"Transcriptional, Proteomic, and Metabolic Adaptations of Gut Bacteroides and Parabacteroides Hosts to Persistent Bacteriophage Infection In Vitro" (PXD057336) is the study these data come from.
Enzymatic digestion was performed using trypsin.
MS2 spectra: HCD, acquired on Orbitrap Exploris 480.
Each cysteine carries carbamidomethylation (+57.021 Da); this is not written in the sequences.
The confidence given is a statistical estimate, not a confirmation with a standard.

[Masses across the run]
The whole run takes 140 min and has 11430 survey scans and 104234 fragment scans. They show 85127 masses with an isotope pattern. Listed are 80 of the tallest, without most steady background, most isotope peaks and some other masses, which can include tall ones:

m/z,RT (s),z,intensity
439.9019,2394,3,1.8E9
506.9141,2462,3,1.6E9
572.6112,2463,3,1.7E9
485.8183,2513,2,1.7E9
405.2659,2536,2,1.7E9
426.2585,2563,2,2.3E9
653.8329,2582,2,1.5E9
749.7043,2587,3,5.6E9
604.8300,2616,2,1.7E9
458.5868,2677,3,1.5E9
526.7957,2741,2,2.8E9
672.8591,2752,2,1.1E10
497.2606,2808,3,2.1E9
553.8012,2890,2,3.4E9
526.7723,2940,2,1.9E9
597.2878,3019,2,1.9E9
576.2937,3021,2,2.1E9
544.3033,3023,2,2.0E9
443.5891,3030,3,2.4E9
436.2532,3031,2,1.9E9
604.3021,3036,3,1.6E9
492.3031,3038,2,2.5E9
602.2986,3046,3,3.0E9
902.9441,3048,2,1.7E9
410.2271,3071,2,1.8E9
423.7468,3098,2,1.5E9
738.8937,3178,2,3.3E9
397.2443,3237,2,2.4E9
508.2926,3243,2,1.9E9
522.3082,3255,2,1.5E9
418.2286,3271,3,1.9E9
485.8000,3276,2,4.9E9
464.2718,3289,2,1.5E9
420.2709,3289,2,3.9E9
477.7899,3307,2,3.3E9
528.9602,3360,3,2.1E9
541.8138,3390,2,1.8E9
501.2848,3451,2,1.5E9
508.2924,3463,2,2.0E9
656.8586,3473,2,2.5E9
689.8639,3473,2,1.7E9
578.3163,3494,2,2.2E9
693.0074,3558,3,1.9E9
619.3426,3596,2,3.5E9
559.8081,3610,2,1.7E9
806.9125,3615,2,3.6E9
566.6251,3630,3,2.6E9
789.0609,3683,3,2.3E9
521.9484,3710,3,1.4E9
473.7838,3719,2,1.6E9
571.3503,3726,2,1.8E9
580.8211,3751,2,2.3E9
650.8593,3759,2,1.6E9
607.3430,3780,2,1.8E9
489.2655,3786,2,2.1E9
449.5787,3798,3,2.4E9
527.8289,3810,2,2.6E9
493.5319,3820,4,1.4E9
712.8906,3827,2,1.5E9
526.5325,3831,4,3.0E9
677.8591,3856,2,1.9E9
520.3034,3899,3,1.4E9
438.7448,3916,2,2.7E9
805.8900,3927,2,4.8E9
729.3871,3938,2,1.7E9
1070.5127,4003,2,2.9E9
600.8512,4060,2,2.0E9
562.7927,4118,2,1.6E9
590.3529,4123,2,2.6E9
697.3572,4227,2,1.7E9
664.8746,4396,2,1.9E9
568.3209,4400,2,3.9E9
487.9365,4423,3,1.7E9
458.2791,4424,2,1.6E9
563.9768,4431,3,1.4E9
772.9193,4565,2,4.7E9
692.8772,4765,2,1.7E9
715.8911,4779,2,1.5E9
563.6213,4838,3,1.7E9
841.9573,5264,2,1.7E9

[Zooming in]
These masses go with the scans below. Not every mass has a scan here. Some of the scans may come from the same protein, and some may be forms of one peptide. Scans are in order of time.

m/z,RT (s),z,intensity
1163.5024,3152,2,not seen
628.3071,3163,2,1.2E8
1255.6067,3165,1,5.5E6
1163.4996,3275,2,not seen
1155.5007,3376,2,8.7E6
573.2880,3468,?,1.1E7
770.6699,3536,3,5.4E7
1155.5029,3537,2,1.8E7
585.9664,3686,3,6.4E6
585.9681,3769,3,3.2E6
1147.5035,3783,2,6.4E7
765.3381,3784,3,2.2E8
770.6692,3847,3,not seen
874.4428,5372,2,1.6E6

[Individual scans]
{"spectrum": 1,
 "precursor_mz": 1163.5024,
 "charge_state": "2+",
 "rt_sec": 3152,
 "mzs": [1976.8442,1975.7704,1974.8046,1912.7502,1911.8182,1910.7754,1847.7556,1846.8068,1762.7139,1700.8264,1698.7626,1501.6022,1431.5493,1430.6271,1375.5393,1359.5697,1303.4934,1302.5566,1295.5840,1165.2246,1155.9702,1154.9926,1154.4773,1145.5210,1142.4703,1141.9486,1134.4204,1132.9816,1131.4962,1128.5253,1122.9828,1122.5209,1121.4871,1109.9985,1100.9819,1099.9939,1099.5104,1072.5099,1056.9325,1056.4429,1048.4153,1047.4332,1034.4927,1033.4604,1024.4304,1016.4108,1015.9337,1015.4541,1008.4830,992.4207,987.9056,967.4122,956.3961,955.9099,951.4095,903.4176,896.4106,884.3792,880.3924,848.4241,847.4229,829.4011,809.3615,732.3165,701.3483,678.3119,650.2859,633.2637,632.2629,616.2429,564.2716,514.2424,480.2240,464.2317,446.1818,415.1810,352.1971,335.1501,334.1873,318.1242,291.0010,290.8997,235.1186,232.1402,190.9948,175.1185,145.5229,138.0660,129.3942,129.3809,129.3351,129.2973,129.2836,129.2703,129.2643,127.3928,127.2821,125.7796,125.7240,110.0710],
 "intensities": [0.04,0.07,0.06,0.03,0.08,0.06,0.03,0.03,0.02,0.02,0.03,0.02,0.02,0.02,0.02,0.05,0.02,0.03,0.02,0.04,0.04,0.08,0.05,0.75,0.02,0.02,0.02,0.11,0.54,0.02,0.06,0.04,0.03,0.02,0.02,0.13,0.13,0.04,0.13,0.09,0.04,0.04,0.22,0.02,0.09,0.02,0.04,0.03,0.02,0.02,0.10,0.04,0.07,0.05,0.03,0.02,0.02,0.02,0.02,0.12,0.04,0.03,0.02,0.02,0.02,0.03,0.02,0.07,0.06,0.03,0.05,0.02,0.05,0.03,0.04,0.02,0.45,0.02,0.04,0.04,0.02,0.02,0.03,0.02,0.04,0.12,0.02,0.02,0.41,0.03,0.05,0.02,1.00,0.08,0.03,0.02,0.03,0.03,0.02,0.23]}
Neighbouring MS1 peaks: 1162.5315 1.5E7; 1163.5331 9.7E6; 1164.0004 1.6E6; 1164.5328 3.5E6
Proposed peptide: TLHPDNM[Oxidation]AAGPASYGMTDTM[Oxidation]GR (low, 60%); alternatively TLHPDNM[Oxidation]AAGPASYGM[Oxidation]TDTMGR (low, 40%)
The site of the modification is ambiguous.
Ion assignments for the leading candidate: y1 +R = 175.1185, y2 +G = 232.1402, y4 +TM[Oxidation] = 480.2240, y9 = 1047.4332, y12 +PAS = 1302.5566, y13 +G = 1359.5697, y14 +A = 1430.6271, y17 +NM[Oxidation]A = 1762.7139, y19 +PD = 1974.8046, y19^2+ = 987.9056, y20^2+ +H = 1056.4429, b3 +TLH = 352.1971, b5 +PD = 564.2716, b6 +N = 678.3119, b8 +M[Oxidation]A = 896.4106, b9 +A = 967.4122, b11 +GP = 1121.4871, b18 = 1846.8068, y19-CH4SO^2+ = 955.9099, y20-CH4SO^2+ = 1024.4304, b3-H2O = 334.1873, precursor-CH4SO^2+ = 1131.4962, precursor-H2O^2+ = 1154.4773, precursor-NH3^2+ = 1154.9926, internal PDNM[Oxidation]AA = 616.2429, imm(H) = 110.0710

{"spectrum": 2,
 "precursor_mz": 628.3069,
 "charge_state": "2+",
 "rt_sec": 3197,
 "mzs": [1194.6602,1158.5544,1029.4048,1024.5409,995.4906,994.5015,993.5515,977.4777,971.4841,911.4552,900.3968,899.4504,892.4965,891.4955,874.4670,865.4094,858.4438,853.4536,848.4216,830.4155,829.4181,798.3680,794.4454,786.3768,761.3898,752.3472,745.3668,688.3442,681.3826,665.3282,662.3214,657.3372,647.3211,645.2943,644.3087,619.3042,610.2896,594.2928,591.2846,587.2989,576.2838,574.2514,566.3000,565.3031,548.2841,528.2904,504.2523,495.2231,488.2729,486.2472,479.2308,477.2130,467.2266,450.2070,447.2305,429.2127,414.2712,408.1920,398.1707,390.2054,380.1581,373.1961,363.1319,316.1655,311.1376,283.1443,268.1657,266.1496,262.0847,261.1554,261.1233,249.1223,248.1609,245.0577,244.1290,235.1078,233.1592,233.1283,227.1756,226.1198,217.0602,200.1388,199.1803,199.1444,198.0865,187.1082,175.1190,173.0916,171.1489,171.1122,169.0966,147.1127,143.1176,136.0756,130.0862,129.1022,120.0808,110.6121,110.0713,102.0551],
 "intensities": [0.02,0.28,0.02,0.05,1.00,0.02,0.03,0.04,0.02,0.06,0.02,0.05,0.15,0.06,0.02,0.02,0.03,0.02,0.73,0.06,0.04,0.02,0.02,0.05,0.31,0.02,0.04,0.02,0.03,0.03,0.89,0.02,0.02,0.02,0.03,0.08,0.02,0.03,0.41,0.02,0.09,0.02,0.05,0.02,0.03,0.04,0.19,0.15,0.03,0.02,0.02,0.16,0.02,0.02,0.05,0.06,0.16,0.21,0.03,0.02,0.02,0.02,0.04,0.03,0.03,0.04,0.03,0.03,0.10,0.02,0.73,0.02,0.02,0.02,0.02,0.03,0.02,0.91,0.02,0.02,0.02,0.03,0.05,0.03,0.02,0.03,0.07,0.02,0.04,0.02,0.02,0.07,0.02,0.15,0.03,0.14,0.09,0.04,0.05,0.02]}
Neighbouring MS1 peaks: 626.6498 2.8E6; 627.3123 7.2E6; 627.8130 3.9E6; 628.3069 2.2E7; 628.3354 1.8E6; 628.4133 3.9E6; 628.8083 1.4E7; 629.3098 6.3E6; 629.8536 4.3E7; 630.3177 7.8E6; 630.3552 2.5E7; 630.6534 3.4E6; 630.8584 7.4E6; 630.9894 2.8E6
Proposed peptide: PYFSVASGGGTGR (very high, 99%)
Ion assignments: y1 +R = 175.1190, y4 +GTG = 390.2054, y5 +G = 447.2305, y6 +G = 504.2523, y7 +S = 591.2846, y8 +A = 662.3214, y9 +V = 761.3898, y10 +S = 848.4216, y11 +F = 995.4906, y12 +Y = 1158.5544, b2 +PY = 261.1233, b3 +F = 408.1920, b4 +S = 495.2231, b5 +V = 594.2928, b6 +A = 665.3282, y3-NH3 = 316.1655, y8-H2O = 644.3087, y8-NH3 = 645.2943, y10-H2O = 830.4155, y11-H2O = 977.4777, b4-H2O = 477.2130, b5-H2O = 576.2838, b6-H2O = 647.3211, a2 = 233.1283, a4 = 467.2266, a5 = 566.3000, precursor-H2O^2+ = 619.3042, internal VA-CO = 143.1176, internal SV-H2O = 169.0966, internal VA = 171.1122, internal SV = 187.1082, internal FS = 235.1078, internal YF-CO = 283.1443, internal YF = 311.1376, internal YFS-H2O = 380.1581, internal YFS = 398.1707, imm(F) = 120.0808, imm(Y) = 136.0756

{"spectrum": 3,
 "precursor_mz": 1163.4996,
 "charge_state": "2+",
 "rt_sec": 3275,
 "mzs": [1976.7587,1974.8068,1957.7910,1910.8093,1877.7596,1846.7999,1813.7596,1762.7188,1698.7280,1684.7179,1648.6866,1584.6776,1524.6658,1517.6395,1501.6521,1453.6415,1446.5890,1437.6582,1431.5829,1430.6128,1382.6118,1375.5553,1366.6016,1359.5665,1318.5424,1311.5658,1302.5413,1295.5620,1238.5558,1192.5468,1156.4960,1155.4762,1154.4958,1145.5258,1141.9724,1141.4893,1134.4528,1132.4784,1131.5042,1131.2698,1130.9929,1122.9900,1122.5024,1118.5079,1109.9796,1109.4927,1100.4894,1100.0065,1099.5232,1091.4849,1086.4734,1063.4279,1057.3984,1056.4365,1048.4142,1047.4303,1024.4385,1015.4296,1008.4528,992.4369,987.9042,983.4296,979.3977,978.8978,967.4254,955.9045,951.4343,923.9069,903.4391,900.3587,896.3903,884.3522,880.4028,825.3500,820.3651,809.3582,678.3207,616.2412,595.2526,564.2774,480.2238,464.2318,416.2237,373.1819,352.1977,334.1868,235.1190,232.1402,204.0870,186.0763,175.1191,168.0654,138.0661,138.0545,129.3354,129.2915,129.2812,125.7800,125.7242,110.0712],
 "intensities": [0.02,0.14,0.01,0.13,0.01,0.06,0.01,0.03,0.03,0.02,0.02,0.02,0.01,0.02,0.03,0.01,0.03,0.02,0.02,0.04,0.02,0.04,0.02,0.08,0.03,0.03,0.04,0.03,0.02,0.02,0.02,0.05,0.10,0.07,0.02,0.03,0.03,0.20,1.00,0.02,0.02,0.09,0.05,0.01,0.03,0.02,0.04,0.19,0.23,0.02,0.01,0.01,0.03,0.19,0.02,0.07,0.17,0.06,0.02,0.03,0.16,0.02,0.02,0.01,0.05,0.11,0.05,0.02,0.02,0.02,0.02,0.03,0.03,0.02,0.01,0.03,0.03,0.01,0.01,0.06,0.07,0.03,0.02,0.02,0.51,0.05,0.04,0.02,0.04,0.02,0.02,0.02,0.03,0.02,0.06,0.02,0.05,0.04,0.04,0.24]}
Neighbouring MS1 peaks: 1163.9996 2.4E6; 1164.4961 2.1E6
Proposed peptide: TLHPDNM[Oxidation]AAGPASYGMTDTM[Oxidation]GR (very high, 98%)
Ion assignments: y1 +R = 175.1191, y2 +G = 232.1402, y4 +TM[Oxidation] = 480.2238, y5 +D = 595.2526, y8 +GMT = 884.3522, y9 +Y = 1047.4303, y10 +S = 1134.4528, y12 +PA = 1302.5413, y13 +G = 1359.5665, y14 +A = 1430.6128, y15 +A = 1501.6521, y16 +M[Oxidation] = 1648.6866, y17 +N = 1762.7188, y18 +D = 1877.7596, y19 +P = 1974.8068, y19^2+ = 987.9042, y20^2+ +H = 1056.4365, b3 +TLH = 352.1977, b5 +PD = 564.2774, b6 +N = 678.3207, b7 +M[Oxidation] = 825.3500, b8 +A = 896.3903, b9 +A = 967.4254, b10 +G = 1024.4385, b12 +PA = 1192.5468, b18 = 1846.7999, b18^2+ = 923.9069, y4-CH4SO = 416.2237, y8-CH4SO = 820.3651, y9-CH4SO = 983.4296, y11-CH4SO = 1141.4893, y12-CH4SO = 1238.5558, y13-CH4SO = 1295.5620, y14-CH4SO = 1366.6016, y16-CH4SO = 1584.6776, y17-CH4SO = 1698.7280, y18-CH4SO = 1813.7596, y19-CH4SO = 1910.8093, y19-NH3 = 1957.7910, y19-CH4SO^2+ = 955.9045, y19-H2O^2+ = 978.8978, y19-NH3^2+ = 979.3977, b3-H2O = 334.1868, precursor-CH4SO^2+ = 1131.5042, precursor-H2O^2+ = 1154.4958, internal HP = 235.1190, internal PDNM[Oxidation]AA = 616.2412, imm(H) = 110.0712

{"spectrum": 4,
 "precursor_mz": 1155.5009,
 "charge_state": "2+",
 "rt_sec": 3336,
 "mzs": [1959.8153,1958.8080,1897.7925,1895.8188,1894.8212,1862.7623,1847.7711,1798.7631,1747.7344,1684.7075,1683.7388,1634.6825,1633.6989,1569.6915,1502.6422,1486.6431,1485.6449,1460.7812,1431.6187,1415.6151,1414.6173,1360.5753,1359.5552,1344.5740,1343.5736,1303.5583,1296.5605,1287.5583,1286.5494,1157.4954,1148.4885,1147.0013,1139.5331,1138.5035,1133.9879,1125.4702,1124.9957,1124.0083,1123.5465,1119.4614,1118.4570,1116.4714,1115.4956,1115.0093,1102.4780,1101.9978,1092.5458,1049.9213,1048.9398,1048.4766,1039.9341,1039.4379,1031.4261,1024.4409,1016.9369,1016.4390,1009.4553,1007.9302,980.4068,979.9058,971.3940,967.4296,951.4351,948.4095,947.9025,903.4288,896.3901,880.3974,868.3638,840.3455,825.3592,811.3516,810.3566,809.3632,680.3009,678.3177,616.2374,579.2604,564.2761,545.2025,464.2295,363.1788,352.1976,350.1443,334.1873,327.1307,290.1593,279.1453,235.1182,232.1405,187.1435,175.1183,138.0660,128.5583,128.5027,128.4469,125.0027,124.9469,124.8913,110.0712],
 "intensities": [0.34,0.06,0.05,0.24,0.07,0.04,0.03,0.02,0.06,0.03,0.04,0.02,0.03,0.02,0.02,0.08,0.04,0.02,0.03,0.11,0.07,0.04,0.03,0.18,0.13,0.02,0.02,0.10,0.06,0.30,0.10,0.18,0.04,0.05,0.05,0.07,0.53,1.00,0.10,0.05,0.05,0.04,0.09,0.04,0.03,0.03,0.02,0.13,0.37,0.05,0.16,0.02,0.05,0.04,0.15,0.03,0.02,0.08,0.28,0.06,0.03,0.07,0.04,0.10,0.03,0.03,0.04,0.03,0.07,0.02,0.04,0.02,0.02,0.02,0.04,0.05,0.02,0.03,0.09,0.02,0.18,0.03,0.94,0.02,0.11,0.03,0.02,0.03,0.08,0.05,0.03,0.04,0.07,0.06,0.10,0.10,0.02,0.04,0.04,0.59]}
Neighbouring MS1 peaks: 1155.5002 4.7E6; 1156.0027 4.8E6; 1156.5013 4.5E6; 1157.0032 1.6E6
Compared with scan 3, the neutral mass is about 16.00 Da lighter. Shared peaks include scan 3's b5, b6, b7, b8, b9, b10, y1 and y2. Moved by the same mass: scan 3's y4 to 464.2295, y5 to 579.2604, y8 to 868.3638, y9 to 1031.4261, y10 to 1118.4570.
Proposed peptide: TLHPDNM[Oxidation]AAGPASYGMTDTMGR (very high, 99%)
Ion assignments: y1 +R = 175.1183, y2 +G = 232.1405, y3 +M = 363.1788, y4 +T = 464.2295, y5 +D = 579.2604, y6 +T = 680.3009, y7 +M = 811.3516, y8 +G = 868.3638, y9 +Y = 1031.4261, y10 +S = 1118.4570, y12 +PA = 1286.5494, y13 +G = 1343.5736, y14 +A = 1414.6173, y15 +A = 1485.6449, y19 = 1958.8080, y19^2+ = 979.9058, b3 +TLH = 352.1976, b5 +PD = 564.2761, b6 +N = 678.3177, b7 +M[Oxidation] = 825.3592, b8 +A = 896.3901, b9 +A = 967.4296, b10 +G = 1024.4409, b20^2+ = 1039.9341, y19-CH4SO^2+ = 947.9025, y19-NH3^2+ = 971.3940, y20-H2O^2+ = 1039.4379, b3-H2O = 334.1873, b9-CH4SO = 903.4288, a2 = 187.1435, precursor-NH3^2+ = 1147.0013, internal PDN = 327.1307, internal HPD = 350.1443, internal PDNM[Oxidation]A = 545.2025, internal PDNM[Oxidation]AA = 616.2374, imm(H) = 110.0712, y10 isotope = 1119.4614, y13 isotope = 1344.5740, y14 isotope = 1415.6151

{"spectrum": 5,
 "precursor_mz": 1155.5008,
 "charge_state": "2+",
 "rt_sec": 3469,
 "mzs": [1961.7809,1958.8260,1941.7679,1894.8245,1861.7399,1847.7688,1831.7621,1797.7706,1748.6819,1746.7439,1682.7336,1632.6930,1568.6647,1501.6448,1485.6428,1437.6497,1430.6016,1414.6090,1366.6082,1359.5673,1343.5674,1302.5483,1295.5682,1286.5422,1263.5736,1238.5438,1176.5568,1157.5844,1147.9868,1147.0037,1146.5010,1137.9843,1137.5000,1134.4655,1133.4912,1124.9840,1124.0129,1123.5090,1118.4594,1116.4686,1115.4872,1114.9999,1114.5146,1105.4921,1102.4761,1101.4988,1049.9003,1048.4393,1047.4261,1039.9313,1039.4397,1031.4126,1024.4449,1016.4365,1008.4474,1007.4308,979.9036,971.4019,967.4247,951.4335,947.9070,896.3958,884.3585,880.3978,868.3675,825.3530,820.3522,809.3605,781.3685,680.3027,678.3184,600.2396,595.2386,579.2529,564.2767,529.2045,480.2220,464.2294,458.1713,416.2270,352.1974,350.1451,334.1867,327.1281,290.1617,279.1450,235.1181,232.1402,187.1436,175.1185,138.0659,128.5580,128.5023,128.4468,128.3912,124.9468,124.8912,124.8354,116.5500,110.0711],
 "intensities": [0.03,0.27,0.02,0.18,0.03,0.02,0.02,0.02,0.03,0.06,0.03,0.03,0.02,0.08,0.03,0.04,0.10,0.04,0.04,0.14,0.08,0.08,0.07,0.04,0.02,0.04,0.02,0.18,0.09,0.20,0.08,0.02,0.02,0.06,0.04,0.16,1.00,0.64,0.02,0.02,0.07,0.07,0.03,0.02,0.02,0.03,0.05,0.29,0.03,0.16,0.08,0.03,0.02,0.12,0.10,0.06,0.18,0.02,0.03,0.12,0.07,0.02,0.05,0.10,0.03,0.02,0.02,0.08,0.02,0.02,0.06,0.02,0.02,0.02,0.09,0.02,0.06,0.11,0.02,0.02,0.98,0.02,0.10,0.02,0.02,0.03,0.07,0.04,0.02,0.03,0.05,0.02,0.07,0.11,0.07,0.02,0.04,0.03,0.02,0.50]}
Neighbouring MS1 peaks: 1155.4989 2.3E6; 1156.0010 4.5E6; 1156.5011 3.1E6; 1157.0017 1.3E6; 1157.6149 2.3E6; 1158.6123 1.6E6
The same precursor as scan 4, but 2 min later. A modification may sit on another residue here, which would move the fragments between the two sites. Recurring here: that scan's b20^2+, y1, y2, y4, y5, y6, y19 and y19^2+.
Proposed peptide: TLHPDNMAAGPASYGM[Oxidation]TDTMGR (very high, 98%)
Ion assignments: y1 +R = 175.1185, y2 +G = 232.1402, y4 +TM = 464.2294, y5 +D = 579.2529, y6 +T = 680.3027, y8 +GM[Oxidation] = 884.3585, y9 +Y = 1047.4261, y10 +S = 1134.4655, y12 +PA = 1302.5483, y13 +G = 1359.5673, y14 +A = 1430.6016, y15 +A = 1501.6448, y16 +M = 1632.6930, y17 +N = 1746.7439, y18 +D = 1861.7399, y19 +P = 1958.8260, y19^2+ = 979.9036, y20^2+ +H = 1048.4393, b3 +TLH = 352.1974, b5 +PD = 564.2767, b6 +N = 678.3184, b7 +M = 809.3605, b8 +A = 880.3978, b9 +A = 951.4335, b10 +G = 1008.4474, b11 +P = 1105.4921, b12 +A = 1176.5568, b13 +S = 1263.5736, b20^2+ = 1039.9313, y12-CH4SO = 1238.5438, y13-CH4SO = 1295.5682, y14-CH4SO = 1366.6082, y15-CH4SO = 1437.6497, y17-CH4SO = 1682.7336, y19-NH3 = 1941.7679, y19-CH4SO^2+ = 947.9070, y19-NH3^2+ = 971.4019, y20-CH4SO^2+ = 1016.4365, y20-H2O^2+ = 1039.4397, b3-H2O = 334.1867, b20-NH3^2+ = 1031.4126, a2 = 187.1436, a7 = 781.3685, precursor-H2O^2+ = 1146.5010, precursor-NH3^2+ = 1147.0037, internal HP = 235.1181, internal PDN = 327.1281, internal HPD = 350.1451, internal PDNM = 458.1713, internal PDNMA = 529.2045, imm(H) = 110.0711

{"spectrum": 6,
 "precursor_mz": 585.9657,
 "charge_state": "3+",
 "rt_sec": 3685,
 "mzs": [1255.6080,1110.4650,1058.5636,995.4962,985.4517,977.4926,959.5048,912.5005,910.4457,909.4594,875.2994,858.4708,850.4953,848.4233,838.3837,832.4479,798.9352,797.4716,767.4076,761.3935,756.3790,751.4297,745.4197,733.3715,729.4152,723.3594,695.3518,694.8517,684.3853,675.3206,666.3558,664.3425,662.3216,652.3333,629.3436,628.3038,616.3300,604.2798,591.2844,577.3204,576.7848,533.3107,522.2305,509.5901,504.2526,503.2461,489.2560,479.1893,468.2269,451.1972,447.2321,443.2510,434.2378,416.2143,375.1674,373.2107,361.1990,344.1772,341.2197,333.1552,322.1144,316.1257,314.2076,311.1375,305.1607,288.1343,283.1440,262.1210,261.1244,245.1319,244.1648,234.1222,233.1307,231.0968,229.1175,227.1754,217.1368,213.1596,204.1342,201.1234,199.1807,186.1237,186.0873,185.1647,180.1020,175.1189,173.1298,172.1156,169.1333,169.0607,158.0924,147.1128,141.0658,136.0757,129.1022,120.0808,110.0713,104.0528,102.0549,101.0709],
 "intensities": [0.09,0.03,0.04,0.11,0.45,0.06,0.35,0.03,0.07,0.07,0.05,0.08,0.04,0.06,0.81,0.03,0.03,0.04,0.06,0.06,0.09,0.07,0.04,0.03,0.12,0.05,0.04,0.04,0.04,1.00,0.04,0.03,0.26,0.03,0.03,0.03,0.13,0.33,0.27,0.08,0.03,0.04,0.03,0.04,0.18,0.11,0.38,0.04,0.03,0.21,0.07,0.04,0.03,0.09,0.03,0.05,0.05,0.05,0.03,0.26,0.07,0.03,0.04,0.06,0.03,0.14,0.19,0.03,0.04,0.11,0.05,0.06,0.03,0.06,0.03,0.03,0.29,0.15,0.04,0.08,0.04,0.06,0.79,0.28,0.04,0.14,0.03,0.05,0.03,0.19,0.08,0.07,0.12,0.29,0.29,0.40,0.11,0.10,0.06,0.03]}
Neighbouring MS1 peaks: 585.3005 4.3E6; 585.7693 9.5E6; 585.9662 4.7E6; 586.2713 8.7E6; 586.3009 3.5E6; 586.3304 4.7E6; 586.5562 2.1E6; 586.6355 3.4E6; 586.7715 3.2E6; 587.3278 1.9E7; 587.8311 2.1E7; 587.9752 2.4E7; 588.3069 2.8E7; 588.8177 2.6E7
Against scan 2, the neutral mass is about 500.28 Da heavier. Recurring here: scan 2's y1, y5, y6, y7, y8 and y10. Shifted by that mass: that scan's b4 to 995.4962 (b9 here).
Proposed peptide: MLAGKPYFSVASGGGTGR (very high, 98%)
Ion assignments: y1 +R = 175.1189, y5 = 447.2321, y6 +G = 504.2526, y7 +S = 591.2844, y8 +A = 662.3216, y10 +SV = 848.4233, y13 +PYF = 1255.6080, y13^2+ = 628.3038, y16^2+ +AGK = 756.3790, b2 +ML = 245.1319, b9 = 995.4962, y1-NH3 = 158.0924, b9-H2O = 977.4926, a2 = 217.1368, imm(M) = 104.0528, imm(F) = 120.0808, imm(Y) = 136.0757
Further peaks fit a co-eluting peptide: IVTEIISPDGK, charge 2, m/z 586.33; its peaks: y1 = 147.1128, y2 = 204.1342, b2 = 213.1596, b3 = 314.2076, y4 = 416.2143, b4 = 443.2510, y5 = 503.2461, y6 = 616.3300, y7 = 729.4152, y9 = 959.5048

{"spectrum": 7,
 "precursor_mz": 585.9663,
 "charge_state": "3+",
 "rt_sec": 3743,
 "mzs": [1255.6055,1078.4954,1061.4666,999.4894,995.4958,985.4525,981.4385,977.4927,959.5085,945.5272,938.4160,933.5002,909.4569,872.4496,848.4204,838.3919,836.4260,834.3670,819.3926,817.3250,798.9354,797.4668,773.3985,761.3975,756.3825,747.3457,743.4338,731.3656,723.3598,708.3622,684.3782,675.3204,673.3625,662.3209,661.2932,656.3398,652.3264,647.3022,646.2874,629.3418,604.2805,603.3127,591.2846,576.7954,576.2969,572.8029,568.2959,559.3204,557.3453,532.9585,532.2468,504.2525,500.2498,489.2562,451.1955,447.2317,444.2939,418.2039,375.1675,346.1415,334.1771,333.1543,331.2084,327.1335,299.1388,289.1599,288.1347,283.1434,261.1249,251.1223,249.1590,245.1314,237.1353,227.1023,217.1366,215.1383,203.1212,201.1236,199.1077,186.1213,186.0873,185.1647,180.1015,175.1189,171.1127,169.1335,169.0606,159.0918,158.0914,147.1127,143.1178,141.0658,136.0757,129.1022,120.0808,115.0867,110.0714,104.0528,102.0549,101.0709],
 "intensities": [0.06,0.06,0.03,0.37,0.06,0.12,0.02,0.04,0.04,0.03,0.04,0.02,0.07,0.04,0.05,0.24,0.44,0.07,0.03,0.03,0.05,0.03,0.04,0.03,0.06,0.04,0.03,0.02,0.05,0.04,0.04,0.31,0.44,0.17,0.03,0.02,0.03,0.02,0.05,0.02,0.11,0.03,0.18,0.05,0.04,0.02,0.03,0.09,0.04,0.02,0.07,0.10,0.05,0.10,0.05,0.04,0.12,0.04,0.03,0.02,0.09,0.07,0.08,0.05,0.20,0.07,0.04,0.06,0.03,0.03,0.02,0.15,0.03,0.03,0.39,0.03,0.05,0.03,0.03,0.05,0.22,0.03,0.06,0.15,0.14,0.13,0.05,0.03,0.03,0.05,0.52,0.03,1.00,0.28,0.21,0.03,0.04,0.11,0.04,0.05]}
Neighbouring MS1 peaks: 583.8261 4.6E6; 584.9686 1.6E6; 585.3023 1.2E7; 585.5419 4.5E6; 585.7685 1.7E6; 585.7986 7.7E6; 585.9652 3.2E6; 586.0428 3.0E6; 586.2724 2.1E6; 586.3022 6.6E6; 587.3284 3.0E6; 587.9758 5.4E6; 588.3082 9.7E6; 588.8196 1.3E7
The same precursor as scan 6. Recurring here: that scan's y1, y5, y6, y7, y8, y10, y13 and y16^2+.
Proposed peptide: MLAGKPYFSVASGGGTGR (very high, 99%)
Ion assignments: y1 +R = 175.1189, y5 = 447.2317, y6 +G = 504.2525, y7 +S = 591.2846, y8 +A = 662.3209, y10 +SV = 848.4204, y13 +PYF = 1255.6055, y16^2+ +AGK = 756.3825, b2 +ML = 245.1314, b7 = 761.3975, b9 +FS = 995.4958, y1-NH3 = 158.0914, b9-H2O = 977.4927, a2 = 217.1366, internal FSV = 334.1771, imm(M) = 104.0528, imm(F) = 120.0808, imm(Y) = 136.0757
Further peaks fit a co-eluting peptide: IMVDFKGDKVQPFSTNNENR, charge 4, m/z 585.54; its peaks: y2 = 289.1599, y3 = 418.2039, y4 = 532.2468, y5 = 646.2874, y7 = 834.3670, y8 = 981.4385, y9 = 1078.4954

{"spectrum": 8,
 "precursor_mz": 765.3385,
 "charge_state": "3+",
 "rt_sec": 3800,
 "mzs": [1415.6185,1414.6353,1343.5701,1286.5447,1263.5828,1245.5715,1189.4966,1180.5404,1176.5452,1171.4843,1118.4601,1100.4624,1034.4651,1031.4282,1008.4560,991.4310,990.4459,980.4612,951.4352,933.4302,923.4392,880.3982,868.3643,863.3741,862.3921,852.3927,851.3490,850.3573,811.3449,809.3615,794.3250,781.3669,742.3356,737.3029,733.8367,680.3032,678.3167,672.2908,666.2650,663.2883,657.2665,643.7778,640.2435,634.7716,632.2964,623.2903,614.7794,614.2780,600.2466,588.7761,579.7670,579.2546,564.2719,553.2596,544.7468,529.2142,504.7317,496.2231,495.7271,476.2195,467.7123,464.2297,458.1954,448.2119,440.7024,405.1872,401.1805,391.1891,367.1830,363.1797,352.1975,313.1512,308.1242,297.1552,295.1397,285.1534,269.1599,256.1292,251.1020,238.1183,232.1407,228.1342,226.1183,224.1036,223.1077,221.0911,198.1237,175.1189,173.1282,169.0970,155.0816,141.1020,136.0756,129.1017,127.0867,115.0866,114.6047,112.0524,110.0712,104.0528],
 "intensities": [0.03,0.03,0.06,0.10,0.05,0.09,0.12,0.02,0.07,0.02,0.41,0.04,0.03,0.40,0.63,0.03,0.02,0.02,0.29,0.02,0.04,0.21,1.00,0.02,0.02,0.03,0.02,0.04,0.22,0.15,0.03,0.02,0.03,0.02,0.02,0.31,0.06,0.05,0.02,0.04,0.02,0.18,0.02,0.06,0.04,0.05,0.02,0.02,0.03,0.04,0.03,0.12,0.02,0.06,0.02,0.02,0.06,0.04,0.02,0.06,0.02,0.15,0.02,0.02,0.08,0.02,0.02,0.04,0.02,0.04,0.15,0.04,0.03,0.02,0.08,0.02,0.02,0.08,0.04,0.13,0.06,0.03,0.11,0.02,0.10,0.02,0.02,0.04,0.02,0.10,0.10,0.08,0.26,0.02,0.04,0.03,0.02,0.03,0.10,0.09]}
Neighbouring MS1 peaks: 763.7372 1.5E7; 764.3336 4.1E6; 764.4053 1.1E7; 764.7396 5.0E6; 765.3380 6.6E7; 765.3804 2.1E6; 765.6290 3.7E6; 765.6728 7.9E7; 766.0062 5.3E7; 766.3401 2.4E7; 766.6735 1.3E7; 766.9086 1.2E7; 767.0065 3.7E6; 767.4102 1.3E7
Relative to scan 5, this peptide measures about 15.99 Da lighter. Shared peaks include scan 5's b10, b12, b13, y1, y2, y4, y5 and y6. Moved by the same mass: scan 5's y8 to 868.3643, y9 to 1031.4282, y10 to 1118.4601, y12 to 1286.5447, y13 to 1343.5701.
Proposed peptide: TLHPDNMAAGPASYGMTDTMGR (very high, 99%)
Ion assignments: y1 +R = 175.1189, y2 +G = 232.1407, y3 +M = 363.1797, y4 +T = 464.2297, y5 +D = 579.2546, y6 +T = 680.3032, y7 +M = 811.3449, y8 +G = 868.3643, y9 +Y = 1031.4282, y10 +S = 1118.4601, y11 +A = 1189.4966, y12 +P = 1286.5447, y12^2+ = 643.7778, y13 +G = 1343.5701, y13^2+ = 672.2908, b3 +TLH = 352.1975, b5 +PD = 564.2719, b6 +N = 678.3167, b7 +M = 809.3615, b7^2+ = 405.1872, b8 +A = 880.3982, b8^2+ = 440.7024, b9 +A = 951.4352, b9^2+ = 476.2195, b10 +G = 1008.4560, b10^2+ = 504.7317, b11^2+ +P = 553.2596, b12 +A = 1176.5452, b12^2+ = 588.7761, b13 +S = 1263.5828, b13^2+ = 632.2964, b15^2+ +YG = 742.3356, y4-NH3^2+ = 224.1036, y8-H2O = 850.3573, y11-H2O = 1171.4843, y12-H2O^2+ = 634.7716, b8-H2O = 862.3921, b8-NH3 = 863.3741, b9-H2O = 933.4302, b9-NH3^2+ = 467.7123, b10-H2O = 990.4459, b10-NH3 = 991.4310, b10-H2O^2+ = 495.7271, b10-NH3^2+ = 496.2231, b11-NH3^2+ = 544.7468, b12-H2O^2+ = 579.7670, b13-H2O = 1245.5715, b13-H2O^2+ = 623.2903, a7 = 781.3669, a9 = 923.4392, a10 = 980.4612, internal GP-CO = 127.0867, internal PA-CO = 141.1020, internal GP = 155.0816, internal PA = 169.0970, internal YG = 221.0911, internal SY-CO = 223.1077, internal AGP = 226.1183, internal PAS-H2O = 238.1183, internal SY = 251.1020, internal PAS = 256.1292, internal AAGP = 297.1552, internal SYG = 308.1242, internal GPAS = 313.1512, internal PDNMAA = 600.2466, imm(M) = 104.0528, imm(H) = 110.0712, imm(Y) = 136.0756

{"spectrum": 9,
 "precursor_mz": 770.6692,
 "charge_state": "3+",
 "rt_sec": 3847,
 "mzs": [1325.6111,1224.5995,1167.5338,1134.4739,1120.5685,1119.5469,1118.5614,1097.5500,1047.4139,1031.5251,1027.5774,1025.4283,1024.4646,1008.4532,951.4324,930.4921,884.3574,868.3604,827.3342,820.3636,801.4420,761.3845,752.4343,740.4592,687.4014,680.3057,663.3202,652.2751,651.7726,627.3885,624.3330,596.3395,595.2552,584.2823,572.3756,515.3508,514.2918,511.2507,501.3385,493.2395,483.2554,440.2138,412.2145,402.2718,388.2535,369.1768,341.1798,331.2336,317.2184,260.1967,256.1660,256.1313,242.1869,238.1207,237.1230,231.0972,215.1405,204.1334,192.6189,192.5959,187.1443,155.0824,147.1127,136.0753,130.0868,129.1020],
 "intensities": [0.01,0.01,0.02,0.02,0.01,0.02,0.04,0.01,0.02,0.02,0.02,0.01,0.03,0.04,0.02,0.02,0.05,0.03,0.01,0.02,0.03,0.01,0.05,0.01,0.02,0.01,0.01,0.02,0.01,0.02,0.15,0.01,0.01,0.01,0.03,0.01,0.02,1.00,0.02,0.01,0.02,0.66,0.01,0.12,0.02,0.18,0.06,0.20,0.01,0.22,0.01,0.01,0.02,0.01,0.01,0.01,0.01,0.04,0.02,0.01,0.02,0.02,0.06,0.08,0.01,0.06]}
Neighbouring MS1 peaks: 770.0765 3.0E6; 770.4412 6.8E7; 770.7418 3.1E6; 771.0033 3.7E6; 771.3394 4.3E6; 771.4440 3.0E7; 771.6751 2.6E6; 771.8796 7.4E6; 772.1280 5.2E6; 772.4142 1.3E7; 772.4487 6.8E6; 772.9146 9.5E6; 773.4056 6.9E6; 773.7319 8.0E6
Proposed peptide: TLHPDNMAAGPASYGM[Oxidation]TDTMGR (low, 50%); alternatively TLHPDNMAAGPASYGMTDTM[Oxidation]GR (low, 40%)
The site of the modification is ambiguous.
Ion assignments for the leading candidate: y6 = 680.3057, y7 +M[Oxidation] = 827.3342, y8 +G = 884.3574, y9 +Y = 1047.4139, y12^2+ +PAS = 651.7726, b2 +TL = 215.1405, b9 = 951.4324, b10 +G = 1008.4532, y8-CH4SO = 820.3636, a2 = 187.1443, imm(Y) = 136.0753, y12^2+ isotope = 652.2751
Further peaks fit a co-eluting peptide: VTKGQILTEGYSTENGELALGK, charge 3, m/z 770.07; its peaks: y1 = 147.1127, y2 = 204.1334, y3 = 317.2184, y4 = 388.2535, y5 = 501.3385, y7 = 687.4014, b7 = 740.4592, y8 = 801.4420, y9 = 930.4921, b10 = 1027.5774, y11 = 1118.5614

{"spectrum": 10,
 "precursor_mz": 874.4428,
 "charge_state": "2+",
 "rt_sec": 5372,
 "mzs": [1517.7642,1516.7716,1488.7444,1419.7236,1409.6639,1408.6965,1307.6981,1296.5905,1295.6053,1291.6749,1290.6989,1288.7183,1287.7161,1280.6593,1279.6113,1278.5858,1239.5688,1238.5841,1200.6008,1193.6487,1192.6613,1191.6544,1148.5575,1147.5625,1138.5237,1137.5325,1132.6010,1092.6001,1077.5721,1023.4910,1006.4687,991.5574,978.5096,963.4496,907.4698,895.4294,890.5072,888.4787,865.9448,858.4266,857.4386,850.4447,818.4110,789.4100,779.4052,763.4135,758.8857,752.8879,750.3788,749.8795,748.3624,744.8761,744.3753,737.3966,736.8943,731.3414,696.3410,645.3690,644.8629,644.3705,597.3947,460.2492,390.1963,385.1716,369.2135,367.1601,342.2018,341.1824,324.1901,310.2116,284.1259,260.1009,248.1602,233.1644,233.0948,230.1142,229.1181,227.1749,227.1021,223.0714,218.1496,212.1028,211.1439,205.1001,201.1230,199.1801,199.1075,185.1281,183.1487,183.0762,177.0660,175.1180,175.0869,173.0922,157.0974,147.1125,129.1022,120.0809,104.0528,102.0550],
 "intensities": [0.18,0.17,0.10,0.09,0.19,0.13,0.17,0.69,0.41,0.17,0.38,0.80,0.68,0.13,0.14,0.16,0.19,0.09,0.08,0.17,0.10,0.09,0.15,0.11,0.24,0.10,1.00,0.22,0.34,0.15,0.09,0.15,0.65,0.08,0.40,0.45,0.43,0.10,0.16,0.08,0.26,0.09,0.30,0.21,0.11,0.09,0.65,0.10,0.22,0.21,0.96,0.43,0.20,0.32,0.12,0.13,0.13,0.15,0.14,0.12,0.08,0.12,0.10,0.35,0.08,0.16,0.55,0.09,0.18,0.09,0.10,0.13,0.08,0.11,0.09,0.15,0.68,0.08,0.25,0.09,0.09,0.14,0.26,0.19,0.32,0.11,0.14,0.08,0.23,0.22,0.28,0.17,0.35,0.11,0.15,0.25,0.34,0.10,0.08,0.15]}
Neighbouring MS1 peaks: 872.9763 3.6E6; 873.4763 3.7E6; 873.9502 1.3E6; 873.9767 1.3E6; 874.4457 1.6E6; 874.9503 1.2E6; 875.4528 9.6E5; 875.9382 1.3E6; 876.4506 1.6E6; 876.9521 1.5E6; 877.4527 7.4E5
Proposed peptide: TEETLPTPNTPYGISK (very low, 15%); alternatively TDSHRVYVSESALQR (very low, 10%); alternatively something unlisted (moderate, 75%)
More than one sequence is compatible with the scan.
Ion assignments for the leading candidate: y1 +K = 147.1125, y10 = 1077.5721, y12 +LP = 1287.7161, y14 +ET = 1517.7642, y1-H2O = 129.1022, y14-H2O^2+ = 750.3788, precursor-NH3^2+ = 865.9448, imm(E) = 102.0550, y12 isotope = 1288.7183

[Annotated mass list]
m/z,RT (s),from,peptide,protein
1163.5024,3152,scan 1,TLHPDNM[Oxidation]AAGPASYGMTDTM[Oxidation]GR (site uncertain),GGGtGRT protein (A0A6N2T2P9)
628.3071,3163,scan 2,PYFSVASGGGTGR,GGGtGRT protein (A0A6N2T2P9)
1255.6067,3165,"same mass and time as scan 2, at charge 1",PYFSVASGGGTGR,GGGtGRT protein (A0A6N2T2P9)
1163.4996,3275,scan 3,TLHPDNM[Oxidation]AAGPASYGMTDTM[Oxidation]GR,GGGtGRT protein (A0A6N2T2P9)
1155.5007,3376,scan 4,TLHPDNM[Oxidation]AAGPASYGMTDTMGR,GGGtGRT protein (A0A6N2T2P9)
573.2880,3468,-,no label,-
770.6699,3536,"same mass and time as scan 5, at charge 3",TLHPDNMAAGPASYGM[Oxidation]TDTMGR,GGGtGRT protein (A0A6N2T2P9)
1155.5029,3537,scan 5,TLHPDNMAAGPASYGM[Oxidation]TDTMGR,GGGtGRT protein (A0A6N2T2P9)
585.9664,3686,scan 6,MLAGKPYFSVASGGGTGR,GGGtGRT protein (A0A6N2T2P9)
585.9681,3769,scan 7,MLAGKPYFSVASGGGTGR,GGGtGRT protein (A0A6N2T2P9)
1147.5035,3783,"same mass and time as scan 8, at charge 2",TLHPDNMAAGPASYGMTDTMGR,GGGtGRT protein (A0A6N2T2P9)
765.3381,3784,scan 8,TLHPDNMAAGPASYGMTDTMGR,GGGtGRT protein (A0A6N2T2P9)
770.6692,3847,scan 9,TLHPDNMAAGPASYGM[Oxidation]TDTMGR (site uncertain),GGGtGRT protein (A0A6N2T2P9)
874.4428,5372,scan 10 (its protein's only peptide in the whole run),TEETLPTPNTPYGISK (only a guess),"NAD(P)-dependent oxidoreductase (A0A3E4NFM4), if the peptide is right (rests on one peptide)"

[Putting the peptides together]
- Scans 1, 2, 3, 4, 5, 6, 7, 8 and 9: 3 peptides of GGGtGRT protein (BILFYP9_01378, A0A6N2T2P9, Bacteroides intestinalis). These scans cover residues 250-289 of its 336 residues.